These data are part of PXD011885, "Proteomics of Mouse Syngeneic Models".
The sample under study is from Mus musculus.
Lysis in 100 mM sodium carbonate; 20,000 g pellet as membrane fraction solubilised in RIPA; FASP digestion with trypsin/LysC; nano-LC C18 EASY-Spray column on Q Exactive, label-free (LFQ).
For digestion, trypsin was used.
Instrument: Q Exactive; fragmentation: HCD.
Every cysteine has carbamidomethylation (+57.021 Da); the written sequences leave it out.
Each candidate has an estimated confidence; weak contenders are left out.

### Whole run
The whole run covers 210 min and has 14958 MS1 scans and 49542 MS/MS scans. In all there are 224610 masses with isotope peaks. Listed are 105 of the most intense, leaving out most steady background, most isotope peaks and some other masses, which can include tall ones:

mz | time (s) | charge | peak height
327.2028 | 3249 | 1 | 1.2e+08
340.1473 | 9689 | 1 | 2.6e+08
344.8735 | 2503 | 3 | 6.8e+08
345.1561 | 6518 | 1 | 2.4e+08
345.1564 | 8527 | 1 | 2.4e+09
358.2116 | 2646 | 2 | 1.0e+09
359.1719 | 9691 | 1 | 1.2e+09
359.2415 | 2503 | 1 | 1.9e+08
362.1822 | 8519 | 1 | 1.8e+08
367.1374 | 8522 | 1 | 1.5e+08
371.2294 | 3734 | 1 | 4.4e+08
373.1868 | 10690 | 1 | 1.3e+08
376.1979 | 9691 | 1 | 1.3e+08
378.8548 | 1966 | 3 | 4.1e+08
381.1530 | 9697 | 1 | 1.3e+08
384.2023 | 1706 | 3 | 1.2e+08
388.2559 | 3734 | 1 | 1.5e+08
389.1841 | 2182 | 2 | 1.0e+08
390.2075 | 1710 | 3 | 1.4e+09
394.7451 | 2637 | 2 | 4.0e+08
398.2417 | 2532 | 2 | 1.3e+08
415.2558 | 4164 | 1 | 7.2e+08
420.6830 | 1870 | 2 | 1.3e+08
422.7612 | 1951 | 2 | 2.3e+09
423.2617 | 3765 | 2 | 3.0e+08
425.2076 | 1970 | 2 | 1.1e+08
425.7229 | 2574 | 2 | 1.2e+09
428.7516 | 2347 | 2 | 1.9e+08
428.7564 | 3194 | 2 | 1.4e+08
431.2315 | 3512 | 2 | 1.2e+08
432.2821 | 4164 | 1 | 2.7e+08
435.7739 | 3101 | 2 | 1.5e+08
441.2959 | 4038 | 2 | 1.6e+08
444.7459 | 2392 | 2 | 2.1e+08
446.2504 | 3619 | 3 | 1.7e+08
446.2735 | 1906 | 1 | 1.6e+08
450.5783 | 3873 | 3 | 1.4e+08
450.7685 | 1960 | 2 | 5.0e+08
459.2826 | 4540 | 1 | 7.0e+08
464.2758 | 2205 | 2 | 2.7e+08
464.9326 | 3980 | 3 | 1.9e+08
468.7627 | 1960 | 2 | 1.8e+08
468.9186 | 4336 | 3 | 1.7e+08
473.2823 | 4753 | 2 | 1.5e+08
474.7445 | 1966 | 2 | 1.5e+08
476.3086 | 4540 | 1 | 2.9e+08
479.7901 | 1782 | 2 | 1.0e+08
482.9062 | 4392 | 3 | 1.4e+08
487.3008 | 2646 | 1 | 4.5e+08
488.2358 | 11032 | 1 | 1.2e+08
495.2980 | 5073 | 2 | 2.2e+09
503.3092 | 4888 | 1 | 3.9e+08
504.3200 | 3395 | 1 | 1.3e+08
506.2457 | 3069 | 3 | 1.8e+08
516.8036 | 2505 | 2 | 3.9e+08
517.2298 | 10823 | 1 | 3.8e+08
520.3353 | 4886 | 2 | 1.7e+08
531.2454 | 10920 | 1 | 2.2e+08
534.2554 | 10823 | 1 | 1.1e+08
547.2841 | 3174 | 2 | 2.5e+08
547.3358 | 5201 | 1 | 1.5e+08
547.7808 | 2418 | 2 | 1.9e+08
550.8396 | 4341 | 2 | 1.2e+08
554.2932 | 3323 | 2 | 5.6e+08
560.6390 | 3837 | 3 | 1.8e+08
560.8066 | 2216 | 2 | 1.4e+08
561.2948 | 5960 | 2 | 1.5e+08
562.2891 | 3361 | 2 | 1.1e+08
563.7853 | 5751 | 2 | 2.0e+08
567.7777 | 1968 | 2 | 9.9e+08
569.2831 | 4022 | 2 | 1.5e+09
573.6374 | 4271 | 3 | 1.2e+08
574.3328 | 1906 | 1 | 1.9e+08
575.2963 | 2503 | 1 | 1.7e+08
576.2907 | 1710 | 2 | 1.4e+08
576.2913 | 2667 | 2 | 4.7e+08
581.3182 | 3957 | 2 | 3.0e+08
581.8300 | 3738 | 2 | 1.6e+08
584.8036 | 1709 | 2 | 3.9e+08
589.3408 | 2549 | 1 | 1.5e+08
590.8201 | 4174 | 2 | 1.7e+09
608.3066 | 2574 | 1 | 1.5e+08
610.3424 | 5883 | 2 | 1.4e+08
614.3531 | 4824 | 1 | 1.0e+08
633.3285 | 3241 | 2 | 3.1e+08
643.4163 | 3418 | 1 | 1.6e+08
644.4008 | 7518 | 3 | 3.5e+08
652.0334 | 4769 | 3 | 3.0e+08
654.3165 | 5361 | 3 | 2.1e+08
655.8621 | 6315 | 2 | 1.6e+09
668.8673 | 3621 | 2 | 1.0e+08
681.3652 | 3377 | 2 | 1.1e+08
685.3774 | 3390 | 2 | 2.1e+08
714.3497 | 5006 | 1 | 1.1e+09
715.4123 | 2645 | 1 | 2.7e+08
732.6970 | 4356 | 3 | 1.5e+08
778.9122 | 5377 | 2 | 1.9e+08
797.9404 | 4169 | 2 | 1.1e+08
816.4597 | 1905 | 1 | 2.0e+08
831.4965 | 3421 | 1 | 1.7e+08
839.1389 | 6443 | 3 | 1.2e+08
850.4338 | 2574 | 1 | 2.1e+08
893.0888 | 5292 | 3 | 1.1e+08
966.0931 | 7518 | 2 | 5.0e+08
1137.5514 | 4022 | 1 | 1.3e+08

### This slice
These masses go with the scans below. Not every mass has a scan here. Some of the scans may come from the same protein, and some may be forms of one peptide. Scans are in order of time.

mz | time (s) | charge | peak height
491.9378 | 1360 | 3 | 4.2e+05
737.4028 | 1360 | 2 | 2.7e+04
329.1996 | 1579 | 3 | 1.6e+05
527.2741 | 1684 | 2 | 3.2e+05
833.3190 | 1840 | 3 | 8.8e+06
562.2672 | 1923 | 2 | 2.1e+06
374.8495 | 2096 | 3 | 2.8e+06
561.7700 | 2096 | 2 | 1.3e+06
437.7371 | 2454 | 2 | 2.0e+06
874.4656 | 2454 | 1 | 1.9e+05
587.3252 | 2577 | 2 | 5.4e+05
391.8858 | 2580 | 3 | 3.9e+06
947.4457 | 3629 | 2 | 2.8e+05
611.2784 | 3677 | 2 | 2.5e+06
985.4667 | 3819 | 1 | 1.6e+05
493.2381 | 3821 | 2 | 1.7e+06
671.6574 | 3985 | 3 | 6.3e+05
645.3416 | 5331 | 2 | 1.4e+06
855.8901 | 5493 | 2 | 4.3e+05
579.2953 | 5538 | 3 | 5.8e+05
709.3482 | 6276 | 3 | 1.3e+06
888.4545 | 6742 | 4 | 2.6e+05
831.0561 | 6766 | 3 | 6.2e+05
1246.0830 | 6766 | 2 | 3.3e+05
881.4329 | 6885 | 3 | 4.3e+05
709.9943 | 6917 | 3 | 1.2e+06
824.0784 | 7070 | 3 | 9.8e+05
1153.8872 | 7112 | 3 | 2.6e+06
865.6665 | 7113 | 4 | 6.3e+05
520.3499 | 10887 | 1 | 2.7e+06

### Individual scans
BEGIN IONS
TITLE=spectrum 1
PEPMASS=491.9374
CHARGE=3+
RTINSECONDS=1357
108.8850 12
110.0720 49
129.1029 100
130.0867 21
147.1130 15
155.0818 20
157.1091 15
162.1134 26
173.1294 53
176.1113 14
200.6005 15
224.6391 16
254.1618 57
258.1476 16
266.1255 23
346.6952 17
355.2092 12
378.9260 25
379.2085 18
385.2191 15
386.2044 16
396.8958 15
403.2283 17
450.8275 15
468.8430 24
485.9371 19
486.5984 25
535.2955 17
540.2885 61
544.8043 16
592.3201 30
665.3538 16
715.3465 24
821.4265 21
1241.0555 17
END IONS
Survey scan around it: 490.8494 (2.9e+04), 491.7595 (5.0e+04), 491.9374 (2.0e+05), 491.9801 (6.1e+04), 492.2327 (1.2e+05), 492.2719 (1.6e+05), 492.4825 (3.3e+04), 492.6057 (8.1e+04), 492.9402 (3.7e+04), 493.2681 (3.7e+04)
Putative IDs:
* RPPPSGTQIHQQK [near certain]
Protein: T-cell surface antigen CD2 (Cd2, P08920)
Identified fragments:
147.1130: y1
403.2283: y3
540.2885: y4
254.1618: b2
176.1113: b3²⁺
224.6391: b4²⁺
535.2955: b5
592.3201: b6
821.4265: b8
129.1029: y1-H2O
130.0867: y1-NH3
258.1476: y2-NH3
385.2191: y3-H2O
386.2044: y3-NH3
485.9371: prec-H2O³⁺
266.1255: internal HQ
379.2085: internal QIH
110.0720: imm H

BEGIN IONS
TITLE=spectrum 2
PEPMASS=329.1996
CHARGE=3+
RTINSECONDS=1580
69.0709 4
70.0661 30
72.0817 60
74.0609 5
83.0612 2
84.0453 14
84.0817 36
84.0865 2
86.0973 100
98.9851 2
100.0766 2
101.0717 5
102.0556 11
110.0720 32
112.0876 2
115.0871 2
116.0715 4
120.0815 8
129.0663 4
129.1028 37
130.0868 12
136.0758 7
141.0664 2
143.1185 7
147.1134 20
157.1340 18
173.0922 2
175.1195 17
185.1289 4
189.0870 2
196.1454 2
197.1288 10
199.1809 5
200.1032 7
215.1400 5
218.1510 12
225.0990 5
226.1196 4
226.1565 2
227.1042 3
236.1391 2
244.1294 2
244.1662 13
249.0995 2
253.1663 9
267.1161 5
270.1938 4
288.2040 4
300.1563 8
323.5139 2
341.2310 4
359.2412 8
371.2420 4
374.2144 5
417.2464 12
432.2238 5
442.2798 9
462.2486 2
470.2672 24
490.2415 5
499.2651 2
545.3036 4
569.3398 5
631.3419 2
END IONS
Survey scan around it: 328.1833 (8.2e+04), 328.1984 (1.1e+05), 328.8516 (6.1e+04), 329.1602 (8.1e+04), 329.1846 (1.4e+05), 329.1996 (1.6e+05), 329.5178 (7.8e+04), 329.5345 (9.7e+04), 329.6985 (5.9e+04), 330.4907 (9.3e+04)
Putative IDs:
* LRAEVAQAK [near certain]
Protein: Activator of basal transcription 1 (Abt1, Q9QYL7)
Identified fragments:
147.1134: y1
74.0609: y1²⁺
218.1510: y2
417.2464: y4
270.1938: b2
341.2310: b3
569.3398: b5
129.1028: y1-H2O
130.0868: y1-NH3
253.1663: b2-NH3
200.1032: internal AQ
300.1563: internal AEV
72.0817: imm V
84.0453: imm E-H2O
84.0817: imm K-NH3
86.0973: imm L/I
101.0717: imm Q
102.0556: imm E
112.0876: imm R-NH3

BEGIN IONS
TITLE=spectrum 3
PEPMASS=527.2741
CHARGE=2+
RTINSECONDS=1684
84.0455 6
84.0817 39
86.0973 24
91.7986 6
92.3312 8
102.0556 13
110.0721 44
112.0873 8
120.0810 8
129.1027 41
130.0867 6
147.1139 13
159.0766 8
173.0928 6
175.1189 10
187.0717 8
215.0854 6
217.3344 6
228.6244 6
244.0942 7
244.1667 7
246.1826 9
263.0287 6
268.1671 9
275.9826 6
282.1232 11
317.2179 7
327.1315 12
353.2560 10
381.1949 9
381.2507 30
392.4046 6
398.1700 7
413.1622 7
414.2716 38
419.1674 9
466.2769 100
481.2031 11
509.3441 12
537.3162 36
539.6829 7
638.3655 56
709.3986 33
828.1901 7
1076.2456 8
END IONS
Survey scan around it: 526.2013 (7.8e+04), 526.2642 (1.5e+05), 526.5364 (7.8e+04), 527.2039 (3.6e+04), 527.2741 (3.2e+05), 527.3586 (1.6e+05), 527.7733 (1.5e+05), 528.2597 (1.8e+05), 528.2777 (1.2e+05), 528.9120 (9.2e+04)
Putative IDs:
* ADGTATAPPPR [near certain]
Protein: E3 ubiquitin-protein ligase HUWE1 (Huwe1, Q7TMY8)
Identified fragments:
175.1189: y1
466.2769: y4
537.3162: y5
638.3655: y6
709.3986: y7
187.0717: b2
244.0942: b3
327.1315: b4-H2O
398.1700: b5-H2O
159.0766: a2
112.0873: imm R-NH3

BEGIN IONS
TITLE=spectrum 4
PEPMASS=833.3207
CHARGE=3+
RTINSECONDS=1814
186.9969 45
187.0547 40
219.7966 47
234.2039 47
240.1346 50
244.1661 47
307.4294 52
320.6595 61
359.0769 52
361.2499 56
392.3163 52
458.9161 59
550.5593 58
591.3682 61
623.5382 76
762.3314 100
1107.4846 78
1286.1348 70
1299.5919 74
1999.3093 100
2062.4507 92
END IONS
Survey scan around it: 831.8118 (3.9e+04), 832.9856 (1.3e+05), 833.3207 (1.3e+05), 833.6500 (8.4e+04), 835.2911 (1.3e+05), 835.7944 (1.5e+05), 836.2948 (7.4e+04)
Putative IDs: no peptide assigned

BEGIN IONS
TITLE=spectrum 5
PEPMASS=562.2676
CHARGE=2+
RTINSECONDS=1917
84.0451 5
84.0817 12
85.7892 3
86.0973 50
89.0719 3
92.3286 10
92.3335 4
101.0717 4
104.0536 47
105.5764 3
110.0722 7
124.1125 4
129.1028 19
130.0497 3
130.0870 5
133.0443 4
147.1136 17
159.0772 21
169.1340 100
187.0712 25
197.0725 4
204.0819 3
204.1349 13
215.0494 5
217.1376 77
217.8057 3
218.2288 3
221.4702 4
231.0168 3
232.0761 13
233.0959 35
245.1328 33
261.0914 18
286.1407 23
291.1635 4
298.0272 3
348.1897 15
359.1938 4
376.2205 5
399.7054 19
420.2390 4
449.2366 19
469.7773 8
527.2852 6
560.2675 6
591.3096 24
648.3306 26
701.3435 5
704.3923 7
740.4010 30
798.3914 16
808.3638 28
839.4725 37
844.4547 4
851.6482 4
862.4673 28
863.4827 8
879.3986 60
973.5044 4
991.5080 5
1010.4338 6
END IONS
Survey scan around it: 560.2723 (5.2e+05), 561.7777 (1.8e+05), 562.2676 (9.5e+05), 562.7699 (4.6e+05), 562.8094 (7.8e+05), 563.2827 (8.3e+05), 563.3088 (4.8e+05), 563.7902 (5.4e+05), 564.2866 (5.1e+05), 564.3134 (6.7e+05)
Putative IDs:
* LMACAQTGSGK [near certain]
Protein: ATP-dependent RNA helicase DDX3X (Ddx3x, Q62167) (or a close relative)
Identified fragments:
147.1136: y1
204.1349: y2
291.1635: y3
348.1897: y4
449.2366: y5
648.3306: y7
808.3638: y8
879.3986: y9
1010.4338: y10
245.1328: b2
129.1028: y1-H2O
130.0870: y1-NH3
560.2675: y6-NH3
217.1376: a2
159.0772: internal TG
204.0819: internal AC-CO
232.0761: internal AC
84.0451: imm Q-NH3
84.0817: imm K-NH3
86.0973: imm L/I
101.0717: imm Q
104.0536: imm M
133.0443: imm C(cam)

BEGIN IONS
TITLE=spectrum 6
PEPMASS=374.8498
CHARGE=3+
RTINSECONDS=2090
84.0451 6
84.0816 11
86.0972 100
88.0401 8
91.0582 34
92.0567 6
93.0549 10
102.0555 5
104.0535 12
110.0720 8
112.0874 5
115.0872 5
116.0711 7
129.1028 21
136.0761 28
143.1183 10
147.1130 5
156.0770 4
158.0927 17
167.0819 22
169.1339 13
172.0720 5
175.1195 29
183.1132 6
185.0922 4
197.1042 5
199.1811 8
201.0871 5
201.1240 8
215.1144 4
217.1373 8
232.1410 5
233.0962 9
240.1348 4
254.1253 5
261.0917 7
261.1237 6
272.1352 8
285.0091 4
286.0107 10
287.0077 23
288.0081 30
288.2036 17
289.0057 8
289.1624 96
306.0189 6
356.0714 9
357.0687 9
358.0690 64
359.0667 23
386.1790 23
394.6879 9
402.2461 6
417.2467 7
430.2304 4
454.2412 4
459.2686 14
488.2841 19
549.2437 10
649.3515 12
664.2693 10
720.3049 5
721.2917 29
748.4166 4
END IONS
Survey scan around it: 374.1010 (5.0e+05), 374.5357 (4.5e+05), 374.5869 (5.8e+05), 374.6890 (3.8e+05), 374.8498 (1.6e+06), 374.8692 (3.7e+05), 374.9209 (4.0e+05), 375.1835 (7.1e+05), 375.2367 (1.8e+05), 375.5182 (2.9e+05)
Putative IDs:
* GRGDYDGIGGR [near certain]
Protein: ATP-dependent RNA helicase DDX3X (Ddx3x, Q62167)
Identified fragments:
175.1195: y1
232.1410: y2
289.1624: y3
402.2461: y4
459.2686: y5
386.1790: b4
549.2437: b5
664.2693: b6
721.2917: b7
158.0927: y1-NH3
215.1144: y2-NH3
272.1352: y3-NH3
197.1042: b2-NH3
254.1253: b3-NH3
86.0972: imm L/I
88.0401: imm D
112.0874: imm R-NH3
136.0761: imm Y

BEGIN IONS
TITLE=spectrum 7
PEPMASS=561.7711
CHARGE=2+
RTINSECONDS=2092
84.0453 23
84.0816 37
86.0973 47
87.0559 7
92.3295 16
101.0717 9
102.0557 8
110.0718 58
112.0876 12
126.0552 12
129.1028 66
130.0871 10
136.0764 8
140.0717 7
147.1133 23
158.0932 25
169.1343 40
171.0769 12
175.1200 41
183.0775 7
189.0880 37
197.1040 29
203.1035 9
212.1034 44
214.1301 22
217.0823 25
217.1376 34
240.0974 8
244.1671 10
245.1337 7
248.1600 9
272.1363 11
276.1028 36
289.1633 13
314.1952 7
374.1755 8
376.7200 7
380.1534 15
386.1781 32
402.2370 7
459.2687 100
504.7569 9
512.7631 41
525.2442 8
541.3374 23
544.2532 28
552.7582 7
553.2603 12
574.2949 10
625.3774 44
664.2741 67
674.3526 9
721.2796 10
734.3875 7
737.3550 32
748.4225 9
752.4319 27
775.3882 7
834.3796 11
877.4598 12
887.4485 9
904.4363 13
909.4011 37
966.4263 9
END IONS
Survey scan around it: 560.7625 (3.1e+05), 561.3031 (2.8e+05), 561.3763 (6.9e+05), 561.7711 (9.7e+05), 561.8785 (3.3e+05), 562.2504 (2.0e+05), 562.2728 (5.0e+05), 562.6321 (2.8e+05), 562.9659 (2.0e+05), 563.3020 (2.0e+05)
Same neutral mass as scan 6, at another charge and at about the same time. Shared peaks include scan 6's b4, b6, b7, y1, y3 and y5.
Putative IDs:
* GRGDYDGIGGR [near certain]
Protein: ATP-dependent RNA helicase DDX3X (Ddx3x, Q62167)
Identified fragments:
175.1200: y1
289.1633: y3
459.2687: y5
574.2949: y6
737.3550: y7
909.4011: y9
214.1301: b2
386.1781: b4
664.2741: b6
721.2796: b7
834.3796: b8
158.0932: y1-NH3
272.1363: y3-NH3
197.1040: b2-NH3
552.7582: prec-H2O²⁺
553.2603: prec-NH3²⁺
86.0973: imm L/I
112.0876: imm R-NH3
136.0764: imm Y

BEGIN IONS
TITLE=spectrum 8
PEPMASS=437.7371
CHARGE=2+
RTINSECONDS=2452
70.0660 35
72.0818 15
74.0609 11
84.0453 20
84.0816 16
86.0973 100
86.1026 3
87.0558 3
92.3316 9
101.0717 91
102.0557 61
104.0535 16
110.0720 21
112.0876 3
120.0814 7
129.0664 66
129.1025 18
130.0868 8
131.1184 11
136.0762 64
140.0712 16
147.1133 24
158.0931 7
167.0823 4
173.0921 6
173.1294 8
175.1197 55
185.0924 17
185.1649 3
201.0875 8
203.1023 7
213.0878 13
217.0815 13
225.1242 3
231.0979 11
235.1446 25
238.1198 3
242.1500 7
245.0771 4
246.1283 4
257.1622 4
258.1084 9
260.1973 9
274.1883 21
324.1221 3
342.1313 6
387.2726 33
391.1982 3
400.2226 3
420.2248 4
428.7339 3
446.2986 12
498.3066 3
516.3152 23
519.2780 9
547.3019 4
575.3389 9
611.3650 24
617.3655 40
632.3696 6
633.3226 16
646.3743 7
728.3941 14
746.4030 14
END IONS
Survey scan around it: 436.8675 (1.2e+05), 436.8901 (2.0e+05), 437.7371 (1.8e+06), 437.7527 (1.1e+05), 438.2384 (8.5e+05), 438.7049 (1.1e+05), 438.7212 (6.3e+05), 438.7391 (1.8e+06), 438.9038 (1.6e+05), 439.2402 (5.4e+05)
Putative IDs:
* GAETELVR [near certain]
Protein: 28S rRNA (cytosine-C(5))-methyltransferase (Nop2, Q922K7)
Identified fragments:
175.1197: y1
274.1883: y2
387.2726: y3
516.3152: y4
617.3655: y5
746.4030: y6
129.0664: b2
258.1084: b3
158.0931: y1-NH3
257.1622: y2-NH3
498.3066: y4-H2O
728.3941: y6-H2O
400.2226: y7-H2O²⁺
101.0717: a2
428.7339: prec-H2O²⁺
173.0921: internal AE-CO
201.0875: internal AE
203.1023: internal ET-CO
213.0878: internal ET-H2O
231.0979: internal ET
72.0818: imm V
74.0609: imm T
84.0453: imm E-H2O
86.0973: imm L/I
102.0557: imm E
112.0876: imm R-NH3

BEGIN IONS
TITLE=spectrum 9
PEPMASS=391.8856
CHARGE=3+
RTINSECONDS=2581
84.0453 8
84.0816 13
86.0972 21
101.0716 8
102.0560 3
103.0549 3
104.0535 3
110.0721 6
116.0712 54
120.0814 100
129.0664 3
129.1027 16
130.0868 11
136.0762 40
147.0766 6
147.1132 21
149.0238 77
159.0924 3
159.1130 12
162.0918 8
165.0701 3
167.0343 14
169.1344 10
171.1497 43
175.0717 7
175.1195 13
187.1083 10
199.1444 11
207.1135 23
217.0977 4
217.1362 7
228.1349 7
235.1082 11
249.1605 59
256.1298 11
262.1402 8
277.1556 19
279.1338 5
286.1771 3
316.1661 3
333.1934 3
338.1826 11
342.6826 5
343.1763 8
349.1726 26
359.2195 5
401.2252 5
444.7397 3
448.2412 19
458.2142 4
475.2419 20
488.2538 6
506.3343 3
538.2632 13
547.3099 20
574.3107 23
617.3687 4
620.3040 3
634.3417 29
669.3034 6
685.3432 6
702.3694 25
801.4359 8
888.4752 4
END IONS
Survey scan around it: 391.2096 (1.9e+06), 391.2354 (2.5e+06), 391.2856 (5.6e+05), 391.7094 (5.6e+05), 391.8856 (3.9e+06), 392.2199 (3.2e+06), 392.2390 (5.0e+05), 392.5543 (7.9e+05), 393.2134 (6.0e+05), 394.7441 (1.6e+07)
Putative IDs:
* VVSSVQVHYR [near certain]
Protein: T-cell surface glycoprotein CD3 delta chain (Cd3d, P04235)
Identified fragments:
175.1195: y1
338.1826: y2
475.2419: y3
574.3107: y4
702.3694: y5
801.4359: y6
401.2252: y6²⁺
888.4752: y7
444.7397: y7²⁺
488.2538: y8²⁺
199.1444: b2
286.1771: b3
458.2142: y3-NH3
685.3432: y5-NH3
343.1763: y5-NH3²⁺
171.1497: a2
84.0453: imm Q-NH3
101.0716: imm Q
110.0721: imm H
136.0762: imm Y

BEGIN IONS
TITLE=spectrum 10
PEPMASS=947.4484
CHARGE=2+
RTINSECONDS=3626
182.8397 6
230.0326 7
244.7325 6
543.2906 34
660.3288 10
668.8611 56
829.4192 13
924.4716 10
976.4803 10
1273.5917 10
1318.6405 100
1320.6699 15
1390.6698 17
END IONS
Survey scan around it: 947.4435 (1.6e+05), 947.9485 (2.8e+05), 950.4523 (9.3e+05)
Putative IDs:
* LSGSCAPSTGFASQPSSPR [toss-up]
Protein: DNA helicase B (Helb, Q6NVF4), if the peptide is right
Identified fragments:
543.2906: y5
829.4192: y8
976.4803: y9
1318.6405: y13

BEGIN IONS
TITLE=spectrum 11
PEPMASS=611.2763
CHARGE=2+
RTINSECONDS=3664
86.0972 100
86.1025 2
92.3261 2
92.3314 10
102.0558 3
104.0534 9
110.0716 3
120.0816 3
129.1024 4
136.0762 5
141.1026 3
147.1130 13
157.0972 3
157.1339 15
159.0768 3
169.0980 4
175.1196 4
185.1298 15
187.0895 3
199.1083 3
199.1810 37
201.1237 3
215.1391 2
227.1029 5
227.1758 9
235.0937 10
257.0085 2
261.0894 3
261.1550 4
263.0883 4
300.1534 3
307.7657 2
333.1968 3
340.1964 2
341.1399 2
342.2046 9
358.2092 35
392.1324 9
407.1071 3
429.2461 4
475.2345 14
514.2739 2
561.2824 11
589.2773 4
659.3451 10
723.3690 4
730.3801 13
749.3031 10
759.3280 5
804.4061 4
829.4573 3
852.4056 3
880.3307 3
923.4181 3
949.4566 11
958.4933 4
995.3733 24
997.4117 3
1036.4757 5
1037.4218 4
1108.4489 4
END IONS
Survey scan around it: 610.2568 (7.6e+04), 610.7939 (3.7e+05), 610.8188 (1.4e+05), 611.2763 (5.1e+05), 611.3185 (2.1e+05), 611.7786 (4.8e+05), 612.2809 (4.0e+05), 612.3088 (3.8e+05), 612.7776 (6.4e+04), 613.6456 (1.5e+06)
Putative IDs:
* ILDMCCAPGGK [near certain]
Protein: 28S rRNA (cytosine-C(5))-methyltransferase (Nop2, Q922K7)
Identified fragments:
147.1130: y1
261.1550: y3
358.2092: y4
429.2461: y5
589.2773: y6
749.3031: y7
995.3733: y9
1108.4489: y10
227.1758: b2
342.2046: b3
129.1024: y1-H2O
340.1964: y4-H2O
199.1810: a2
141.1026: internal AP-CO
169.0980: internal AP
407.1071: internal DMC
86.0972: imm L/I
104.0534: imm M

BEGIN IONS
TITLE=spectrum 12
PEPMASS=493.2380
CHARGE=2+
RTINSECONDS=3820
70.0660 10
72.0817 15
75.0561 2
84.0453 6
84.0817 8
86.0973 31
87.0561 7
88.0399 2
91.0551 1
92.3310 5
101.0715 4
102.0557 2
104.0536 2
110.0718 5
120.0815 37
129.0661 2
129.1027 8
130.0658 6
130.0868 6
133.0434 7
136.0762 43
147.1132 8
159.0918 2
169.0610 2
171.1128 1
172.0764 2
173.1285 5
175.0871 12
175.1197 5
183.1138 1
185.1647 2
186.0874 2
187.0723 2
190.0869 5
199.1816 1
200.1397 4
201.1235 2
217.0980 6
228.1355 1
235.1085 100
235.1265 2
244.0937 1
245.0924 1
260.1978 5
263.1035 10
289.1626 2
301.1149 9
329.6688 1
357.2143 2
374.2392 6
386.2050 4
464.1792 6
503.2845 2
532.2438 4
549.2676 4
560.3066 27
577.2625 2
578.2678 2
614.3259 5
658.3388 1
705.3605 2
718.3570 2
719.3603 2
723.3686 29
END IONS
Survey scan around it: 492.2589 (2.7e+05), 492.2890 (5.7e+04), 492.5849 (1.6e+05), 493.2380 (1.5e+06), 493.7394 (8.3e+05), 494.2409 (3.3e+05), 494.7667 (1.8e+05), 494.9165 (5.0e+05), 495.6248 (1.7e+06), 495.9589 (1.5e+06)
Putative IDs:
* DFYGENIK [near certain]
Protein: Aldehyde dehydrogenase family 3 member A2 (Aldh3a2, P47740)
Identified fragments:
147.1132: y1
260.1978: y2
374.2392: y3
503.2845: y4
560.3066: y5
723.3686: y6
263.1035: b2
129.1027: y1-H2O
130.0868: y1-NH3
357.2143: y3-NH3
705.3605: y6-H2O
245.0924: b2-H2O
88.0399: a1
235.1085: a2
169.0610: internal GE-H2O
187.0723: internal GE
200.1397: internal NI-CO
228.1355: internal NI
244.0937: internal EN
301.1149: internal GEN
464.1792: internal YGEN
84.0453: imm E-H2O
84.0817: imm K-NH3
86.0973: imm L/I
87.0561: imm N
102.0557: imm E
120.0815: imm F
136.0762: imm Y

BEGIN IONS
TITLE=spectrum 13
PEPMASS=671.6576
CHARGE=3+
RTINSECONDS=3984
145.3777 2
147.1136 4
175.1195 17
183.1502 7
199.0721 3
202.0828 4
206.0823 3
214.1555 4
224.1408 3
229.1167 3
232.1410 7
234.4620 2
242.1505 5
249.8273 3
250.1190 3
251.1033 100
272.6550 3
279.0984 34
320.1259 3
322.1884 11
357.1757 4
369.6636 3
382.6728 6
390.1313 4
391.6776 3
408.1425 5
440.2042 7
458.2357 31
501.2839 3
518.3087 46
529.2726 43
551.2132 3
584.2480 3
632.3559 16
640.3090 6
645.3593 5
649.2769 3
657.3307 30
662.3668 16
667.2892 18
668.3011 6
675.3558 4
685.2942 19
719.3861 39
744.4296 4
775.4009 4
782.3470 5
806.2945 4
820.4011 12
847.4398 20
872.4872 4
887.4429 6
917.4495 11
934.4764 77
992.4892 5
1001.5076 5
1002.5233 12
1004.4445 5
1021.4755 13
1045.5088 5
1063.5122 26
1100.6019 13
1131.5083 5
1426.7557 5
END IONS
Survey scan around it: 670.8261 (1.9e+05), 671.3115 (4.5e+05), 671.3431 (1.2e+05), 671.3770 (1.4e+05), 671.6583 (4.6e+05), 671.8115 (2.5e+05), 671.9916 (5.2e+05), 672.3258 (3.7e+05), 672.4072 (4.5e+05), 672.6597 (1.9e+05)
Putative IDs:
* EGPHYTPPISNYQAPEGR [near certain]
Protein: Large ribosomal subunit protein mL40 (Mrpl40, Q9Z2Q5)
Identified fragments:
175.1195: y1
232.1410: y2
458.2357: y4
529.2726: y5
657.3307: y6
820.4011: y7
1021.4755: y9
584.2480: b5
685.2942: b6
782.3470: b7
391.6776: b7²⁺
440.2042: b8²⁺
992.4892: b9
640.3090: y6-NH3
1004.4445: y9-NH3
667.2892: b6-H2O
382.6728: b7-H2O²⁺
Likely co-fragmented peptide: QLVEQVEQIQK [z=2] - y1 147.1136, b2 242.1505, y5 645.3593, y6 744.4296, y7 872.4872, y9 1100.6019

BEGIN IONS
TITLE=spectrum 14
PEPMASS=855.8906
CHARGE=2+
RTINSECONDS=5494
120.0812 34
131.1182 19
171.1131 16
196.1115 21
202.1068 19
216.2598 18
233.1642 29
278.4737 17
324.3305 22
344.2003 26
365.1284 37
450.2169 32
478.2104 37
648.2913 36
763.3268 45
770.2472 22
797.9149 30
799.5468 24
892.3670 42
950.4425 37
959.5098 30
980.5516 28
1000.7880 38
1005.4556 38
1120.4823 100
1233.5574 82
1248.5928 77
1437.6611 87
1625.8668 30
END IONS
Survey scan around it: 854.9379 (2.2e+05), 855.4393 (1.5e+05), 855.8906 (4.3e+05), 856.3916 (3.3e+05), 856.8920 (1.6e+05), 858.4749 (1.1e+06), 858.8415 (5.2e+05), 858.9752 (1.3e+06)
Putative IDs:
* ICGFLDIEDNENSGK [near certain]
Protein: Pleckstrin homology domain-containing family A member 2 (Plekha2, Q9ERS5)
Identified fragments:
648.2913: y6
763.3268: y7
892.3670: y8
1005.4556: y9
1120.4823: y10
1233.5574: y11
1437.6611: y13
478.2104: b4
450.2169: a4
365.1284: internal CGF
120.0812: imm F

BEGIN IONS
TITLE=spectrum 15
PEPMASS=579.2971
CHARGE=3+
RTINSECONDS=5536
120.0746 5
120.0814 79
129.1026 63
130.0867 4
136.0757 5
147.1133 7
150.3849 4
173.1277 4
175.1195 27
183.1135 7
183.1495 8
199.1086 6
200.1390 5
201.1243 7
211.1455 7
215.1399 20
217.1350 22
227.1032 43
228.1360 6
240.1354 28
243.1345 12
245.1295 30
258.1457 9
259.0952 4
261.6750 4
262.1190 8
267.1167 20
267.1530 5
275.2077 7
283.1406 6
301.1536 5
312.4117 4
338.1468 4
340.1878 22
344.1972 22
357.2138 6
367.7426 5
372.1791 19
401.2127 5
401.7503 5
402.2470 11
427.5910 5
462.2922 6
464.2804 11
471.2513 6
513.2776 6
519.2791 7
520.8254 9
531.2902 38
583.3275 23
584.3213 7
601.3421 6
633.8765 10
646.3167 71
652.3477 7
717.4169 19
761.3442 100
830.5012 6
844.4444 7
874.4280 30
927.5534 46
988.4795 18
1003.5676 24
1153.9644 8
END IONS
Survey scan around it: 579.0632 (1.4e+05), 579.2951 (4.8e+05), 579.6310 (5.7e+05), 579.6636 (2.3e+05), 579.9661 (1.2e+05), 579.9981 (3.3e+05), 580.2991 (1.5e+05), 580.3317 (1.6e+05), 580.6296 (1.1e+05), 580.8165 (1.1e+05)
Putative IDs:
* EKPFVFNLDDENIR [near certain]
Protein: Pleckstrin homology domain-containing family A member 2 (Plekha2, Q9ERS5)
Identified fragments:
175.1195: y1
402.2470: y3
531.2902: y4
646.3167: y5
761.3442: y6
874.4280: y7
988.4795: y8
258.1457: b2
601.3421: b5
513.2776: y4-H2O
240.1354: b2-H2O
583.3275: b5-H2O
844.4444: b7-H2O
200.1390: internal NL-CO
217.1350: internal PF-CO
228.1360: internal NL
245.1295: internal PF
262.1190: internal FN
344.1972: internal PFV
120.0814: imm F

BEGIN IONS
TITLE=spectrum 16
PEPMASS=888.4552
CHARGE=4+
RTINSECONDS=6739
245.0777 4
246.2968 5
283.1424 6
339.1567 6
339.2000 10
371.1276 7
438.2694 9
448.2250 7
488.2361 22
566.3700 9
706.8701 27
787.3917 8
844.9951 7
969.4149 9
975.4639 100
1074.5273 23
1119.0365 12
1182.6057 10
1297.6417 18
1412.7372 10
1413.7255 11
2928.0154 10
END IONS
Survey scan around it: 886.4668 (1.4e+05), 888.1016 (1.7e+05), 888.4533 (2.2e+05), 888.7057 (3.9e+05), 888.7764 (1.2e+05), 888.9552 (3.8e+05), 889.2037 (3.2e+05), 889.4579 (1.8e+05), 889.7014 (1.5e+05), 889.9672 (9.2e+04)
Putative IDs:
* AASAFFTYVSLNQEGKPMPVPQLVPETEDEKK [toss-up]
Protein: Cytosolic acyl coenzyme A thioester hydrolase (Acot7, Q91V12), if the peptide is right
Identified fragments:
975.4639: y8
488.2361: y8²⁺
1074.5273: y9
1412.7372: y12
706.8701: y12²⁺
448.2250: b5
1182.6057: b22²⁺
1297.6417: y11-H2O
283.1424: b4-H2O
245.0777: internal ED
438.2694: internal VPQL

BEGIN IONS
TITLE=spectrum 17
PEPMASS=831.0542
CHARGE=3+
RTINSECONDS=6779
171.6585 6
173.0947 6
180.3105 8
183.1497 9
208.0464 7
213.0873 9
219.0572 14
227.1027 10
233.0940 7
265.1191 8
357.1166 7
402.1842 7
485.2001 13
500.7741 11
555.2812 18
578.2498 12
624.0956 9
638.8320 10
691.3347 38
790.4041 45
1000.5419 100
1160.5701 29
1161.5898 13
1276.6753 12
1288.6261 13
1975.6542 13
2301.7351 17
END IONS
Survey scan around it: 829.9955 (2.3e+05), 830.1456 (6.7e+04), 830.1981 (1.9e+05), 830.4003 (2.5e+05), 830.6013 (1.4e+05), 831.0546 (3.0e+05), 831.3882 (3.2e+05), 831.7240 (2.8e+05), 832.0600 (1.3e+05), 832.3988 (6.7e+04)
Putative IDs:
* YEPDSANPDTLQCPIVLCGWR [very likely]
Protein: RNA cytosine C(5)-methyltransferase NSUN2 (Nsun2, Q1HFZ0)
Identified fragments:
578.2498: y4
691.3347: y5
790.4041: y6
1000.5419: y8
500.7741: y8²⁺
1160.5701: y9
1288.6261: y10
265.1191: a2
213.0873: internal PD
227.1027: internal EP
485.2001: internal PDSAN
555.2812: internal PDTLQ

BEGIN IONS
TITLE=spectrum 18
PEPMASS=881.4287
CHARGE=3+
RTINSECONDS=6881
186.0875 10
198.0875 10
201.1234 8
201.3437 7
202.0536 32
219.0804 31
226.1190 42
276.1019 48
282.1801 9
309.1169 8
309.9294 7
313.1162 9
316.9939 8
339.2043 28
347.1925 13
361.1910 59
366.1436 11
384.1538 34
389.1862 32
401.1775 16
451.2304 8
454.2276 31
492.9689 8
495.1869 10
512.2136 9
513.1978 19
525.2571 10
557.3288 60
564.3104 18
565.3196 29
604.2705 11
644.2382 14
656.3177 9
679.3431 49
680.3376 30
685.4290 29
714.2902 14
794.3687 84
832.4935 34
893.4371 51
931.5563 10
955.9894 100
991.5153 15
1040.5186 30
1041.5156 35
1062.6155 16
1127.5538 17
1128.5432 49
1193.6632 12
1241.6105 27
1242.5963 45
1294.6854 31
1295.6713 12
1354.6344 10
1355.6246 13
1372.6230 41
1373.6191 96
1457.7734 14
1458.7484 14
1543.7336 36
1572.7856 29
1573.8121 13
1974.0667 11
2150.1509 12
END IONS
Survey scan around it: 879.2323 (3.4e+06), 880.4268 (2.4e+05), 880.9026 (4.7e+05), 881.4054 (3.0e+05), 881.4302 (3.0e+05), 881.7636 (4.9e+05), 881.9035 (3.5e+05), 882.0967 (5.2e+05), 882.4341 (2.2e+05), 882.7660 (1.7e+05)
Putative IDs:
* GGTNAEMAPQIDYTMMVFKPIAEK [near certain]
Protein: RNA 3'-terminal phosphate cyclase (RtcA, Q9D7H3)
Identified fragments:
347.1925: y3
557.3288: y5
685.4290: y6
832.4935: y7
931.5563: y8
1062.6155: y9
1193.6632: y10
1294.6854: y11
1457.7734: y12
1572.7856: y13
955.9894: y16²⁺
991.5153: y17²⁺
401.1775: b5
198.0875: b3-H2O
313.1162: b4-NH3
384.1538: b5-NH3
512.2136: b6-H2O
513.1978: b6-NH3
644.2382: b7-NH3
714.2902: b8-H2O
282.1801: internal PIA
339.2043: internal PQI
454.2276: internal PQID

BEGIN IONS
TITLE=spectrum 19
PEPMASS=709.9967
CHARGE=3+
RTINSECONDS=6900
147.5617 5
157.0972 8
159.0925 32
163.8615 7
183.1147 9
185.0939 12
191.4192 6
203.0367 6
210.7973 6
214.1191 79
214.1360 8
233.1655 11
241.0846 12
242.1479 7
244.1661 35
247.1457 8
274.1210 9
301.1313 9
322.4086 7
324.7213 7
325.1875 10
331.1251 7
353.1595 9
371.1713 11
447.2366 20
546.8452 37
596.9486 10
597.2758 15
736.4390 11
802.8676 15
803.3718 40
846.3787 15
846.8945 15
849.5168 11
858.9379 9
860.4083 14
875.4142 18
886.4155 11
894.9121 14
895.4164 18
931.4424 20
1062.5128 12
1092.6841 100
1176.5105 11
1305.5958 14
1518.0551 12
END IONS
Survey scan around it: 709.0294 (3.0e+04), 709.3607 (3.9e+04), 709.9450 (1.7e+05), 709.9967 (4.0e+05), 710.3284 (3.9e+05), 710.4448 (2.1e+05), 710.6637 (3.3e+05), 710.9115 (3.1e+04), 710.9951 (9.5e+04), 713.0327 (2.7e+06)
Putative IDs:
* (pyro)-QEVPSWLENMAFEHHYK [near certain]
Protein: ATP-dependent RNA helicase DDX3X (Ddx3x, Q62167) (or a close relative)
Identified fragments:
447.2366: y3
860.4083: y6
931.4424: y7
1176.5105: y9
802.8676: y12²⁺
846.3787: y13²⁺
894.9121: y14²⁺
241.0846: b2
886.4155: y14-NH3²⁺
353.1595: internal PSW-H2O
371.1713: internal PSW
159.0925: imm W
895.4164: y14²⁺+i

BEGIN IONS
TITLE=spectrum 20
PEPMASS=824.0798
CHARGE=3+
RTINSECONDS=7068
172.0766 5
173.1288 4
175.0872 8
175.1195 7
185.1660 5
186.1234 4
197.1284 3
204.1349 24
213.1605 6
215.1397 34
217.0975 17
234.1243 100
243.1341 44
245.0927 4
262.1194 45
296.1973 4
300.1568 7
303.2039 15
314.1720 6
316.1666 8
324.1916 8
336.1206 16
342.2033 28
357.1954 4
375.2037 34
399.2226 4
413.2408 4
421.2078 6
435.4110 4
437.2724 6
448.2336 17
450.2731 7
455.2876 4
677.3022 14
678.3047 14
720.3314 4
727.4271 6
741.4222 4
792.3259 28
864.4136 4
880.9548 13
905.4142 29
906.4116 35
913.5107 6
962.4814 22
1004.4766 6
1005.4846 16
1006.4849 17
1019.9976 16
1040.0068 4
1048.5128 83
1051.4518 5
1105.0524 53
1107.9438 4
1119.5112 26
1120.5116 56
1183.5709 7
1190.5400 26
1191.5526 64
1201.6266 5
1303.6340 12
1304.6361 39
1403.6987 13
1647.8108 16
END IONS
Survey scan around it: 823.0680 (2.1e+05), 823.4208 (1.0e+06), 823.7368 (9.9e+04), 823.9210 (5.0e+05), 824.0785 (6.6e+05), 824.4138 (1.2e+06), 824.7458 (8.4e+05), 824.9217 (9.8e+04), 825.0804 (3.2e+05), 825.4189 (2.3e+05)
Putative IDs:
* NFIGDYIGMEERPELQQFVGK [very likely]
Protein: Unconventional myosin-Ie (Myo1e, E9Q634)
Identified fragments:
204.1349: y2
303.2039: y3
450.2731: y4
1647.8108: y14
880.9548: y15²⁺
962.4814: y16²⁺
1019.9976: y17²⁺
1048.5128: y18²⁺
1105.0524: y19²⁺
262.1194: b2
375.2037: b3
186.1234: y2-H2O
1040.0068: y18-NH3²⁺
245.0927: b2-NH3
357.1954: b3-H2O
234.1243: a2
336.1206: internal GDY

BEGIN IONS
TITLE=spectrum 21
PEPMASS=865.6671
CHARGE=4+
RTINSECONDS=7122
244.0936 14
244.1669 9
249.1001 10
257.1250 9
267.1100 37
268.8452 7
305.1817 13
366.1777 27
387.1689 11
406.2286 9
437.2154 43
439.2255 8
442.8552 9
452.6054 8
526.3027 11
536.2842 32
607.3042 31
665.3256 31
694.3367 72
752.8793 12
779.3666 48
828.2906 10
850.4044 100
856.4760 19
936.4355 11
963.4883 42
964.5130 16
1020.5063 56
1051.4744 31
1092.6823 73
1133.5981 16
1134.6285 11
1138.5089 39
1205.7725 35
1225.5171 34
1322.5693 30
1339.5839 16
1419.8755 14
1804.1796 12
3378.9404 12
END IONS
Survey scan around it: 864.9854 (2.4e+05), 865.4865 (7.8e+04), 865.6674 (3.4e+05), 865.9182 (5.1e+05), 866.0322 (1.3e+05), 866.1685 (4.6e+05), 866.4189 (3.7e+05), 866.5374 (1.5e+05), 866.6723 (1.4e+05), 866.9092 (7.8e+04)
Putative IDs:
* (ac)-SHVAVENALGLDQQFAGLDLNSSDNQSGGSTASK [near certain]
Protein: ATP-dependent RNA helicase DDX3X (Ddx3x, Q62167)
Identified fragments:
305.1817: y3
406.2286: y4
607.3042: y7
694.3367: y8
936.4355: y10
1051.4744: y11
1138.5089: y12
1225.5171: y13
1339.5839: y14
267.1100: b2
366.1777: b3
437.2154: b4
536.2842: b5
665.3256: b6
779.3666: b7
850.4044: b8
963.4883: b9
1020.5063: b10
1133.5981: b11
752.8793: b14²⁺
249.1001: b2-H2O
244.0936: internal EN
257.1250: internal QQ

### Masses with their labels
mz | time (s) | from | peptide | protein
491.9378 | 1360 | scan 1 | RPPPSGTQIHQQK | Cd2
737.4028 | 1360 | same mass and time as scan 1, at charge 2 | RPPPSGTQIHQQK | Cd2
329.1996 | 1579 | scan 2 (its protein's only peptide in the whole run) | LRAEVAQAK | Abt1 (rests on one peptide)
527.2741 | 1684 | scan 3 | ADGTATAPPPR | Huwe1
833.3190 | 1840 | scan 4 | no label | -
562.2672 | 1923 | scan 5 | LMACAQTGSGK | Ddx3x (or a close relative)
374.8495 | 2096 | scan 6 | GRGDYDGIGGR | Ddx3x
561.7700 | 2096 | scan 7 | GRGDYDGIGGR | Ddx3x
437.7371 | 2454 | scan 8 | GAETELVR | Nop2
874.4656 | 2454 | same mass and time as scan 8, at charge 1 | GAETELVR | Nop2
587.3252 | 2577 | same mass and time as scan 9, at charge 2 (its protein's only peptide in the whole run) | VVSSVQVHYR | Cd3d (rests on one peptide)
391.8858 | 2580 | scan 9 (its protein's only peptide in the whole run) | VVSSVQVHYR | Cd3d (rests on one peptide)
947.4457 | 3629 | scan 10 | LSGSCAPSTGFASQPSSPR (uncertain) | Helb, if the peptide is right
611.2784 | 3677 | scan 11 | ILDMCCAPGGK | Nop2
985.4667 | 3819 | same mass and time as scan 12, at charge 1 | DFYGENIK | Aldh3a2
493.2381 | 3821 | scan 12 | DFYGENIK | Aldh3a2
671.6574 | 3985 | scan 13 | EGPHYTPPISNYQAPEGR | Mrpl40
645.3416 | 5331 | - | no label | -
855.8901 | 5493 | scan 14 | ICGFLDIEDNENSGK | Plekha2
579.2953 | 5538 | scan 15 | EKPFVFNLDDENIR | Plekha2
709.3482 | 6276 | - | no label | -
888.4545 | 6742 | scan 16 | AASAFFTYVSLNQEGKPMPVPQLVPETEDEKK (uncertain) | Acot7, if the peptide is right
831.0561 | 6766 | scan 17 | YEPDSANPDTLQCPIVLCGWR | Nsun2
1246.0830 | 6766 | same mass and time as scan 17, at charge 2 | YEPDSANPDTLQCPIVLCGWR | Nsun2
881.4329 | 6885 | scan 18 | GGTNAEMAPQIDYTMMVFKPIAEK | RtcA
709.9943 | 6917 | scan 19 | (pyro)-QEVPSWLENMAFEHHYK | Ddx3x (or a close relative)
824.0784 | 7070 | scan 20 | NFIGDYIGMEERPELQQFVGK | Myo1e
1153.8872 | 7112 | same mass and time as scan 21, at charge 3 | (ac)-SHVAVENALGLDQQFAGLDLNSSDNQSGGSTASK | Ddx3x
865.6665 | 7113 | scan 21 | (ac)-SHVAVENALGLDQQFAGLDLNSSDNQSGGSTASK | Ddx3x
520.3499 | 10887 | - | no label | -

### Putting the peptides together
- Scans 5, 6, 7, 19 and 21: 4 peptides of ATP-dependent RNA helicase DDX3X (Ddx3x, Q62167). These scans cover residues 2-35, 100-110, 220-230 and 565-581 of its 662 residues. 2 of the peptides could also come from a close relative.
- Scans 8 and 11: 2 peptides of 28S rRNA (cytosine-C(5))-methyltransferase (Nop2, Q922K7). These scans cover residues 24-31 and 373-383 of its 793 residues.
- Scans 14 and 15: 2 peptides of Pleckstrin homology domain-containing family A member 2 (Plekha2, Q9ERS5). These scans cover residues 10-24 and 408-421 of its 425 residues.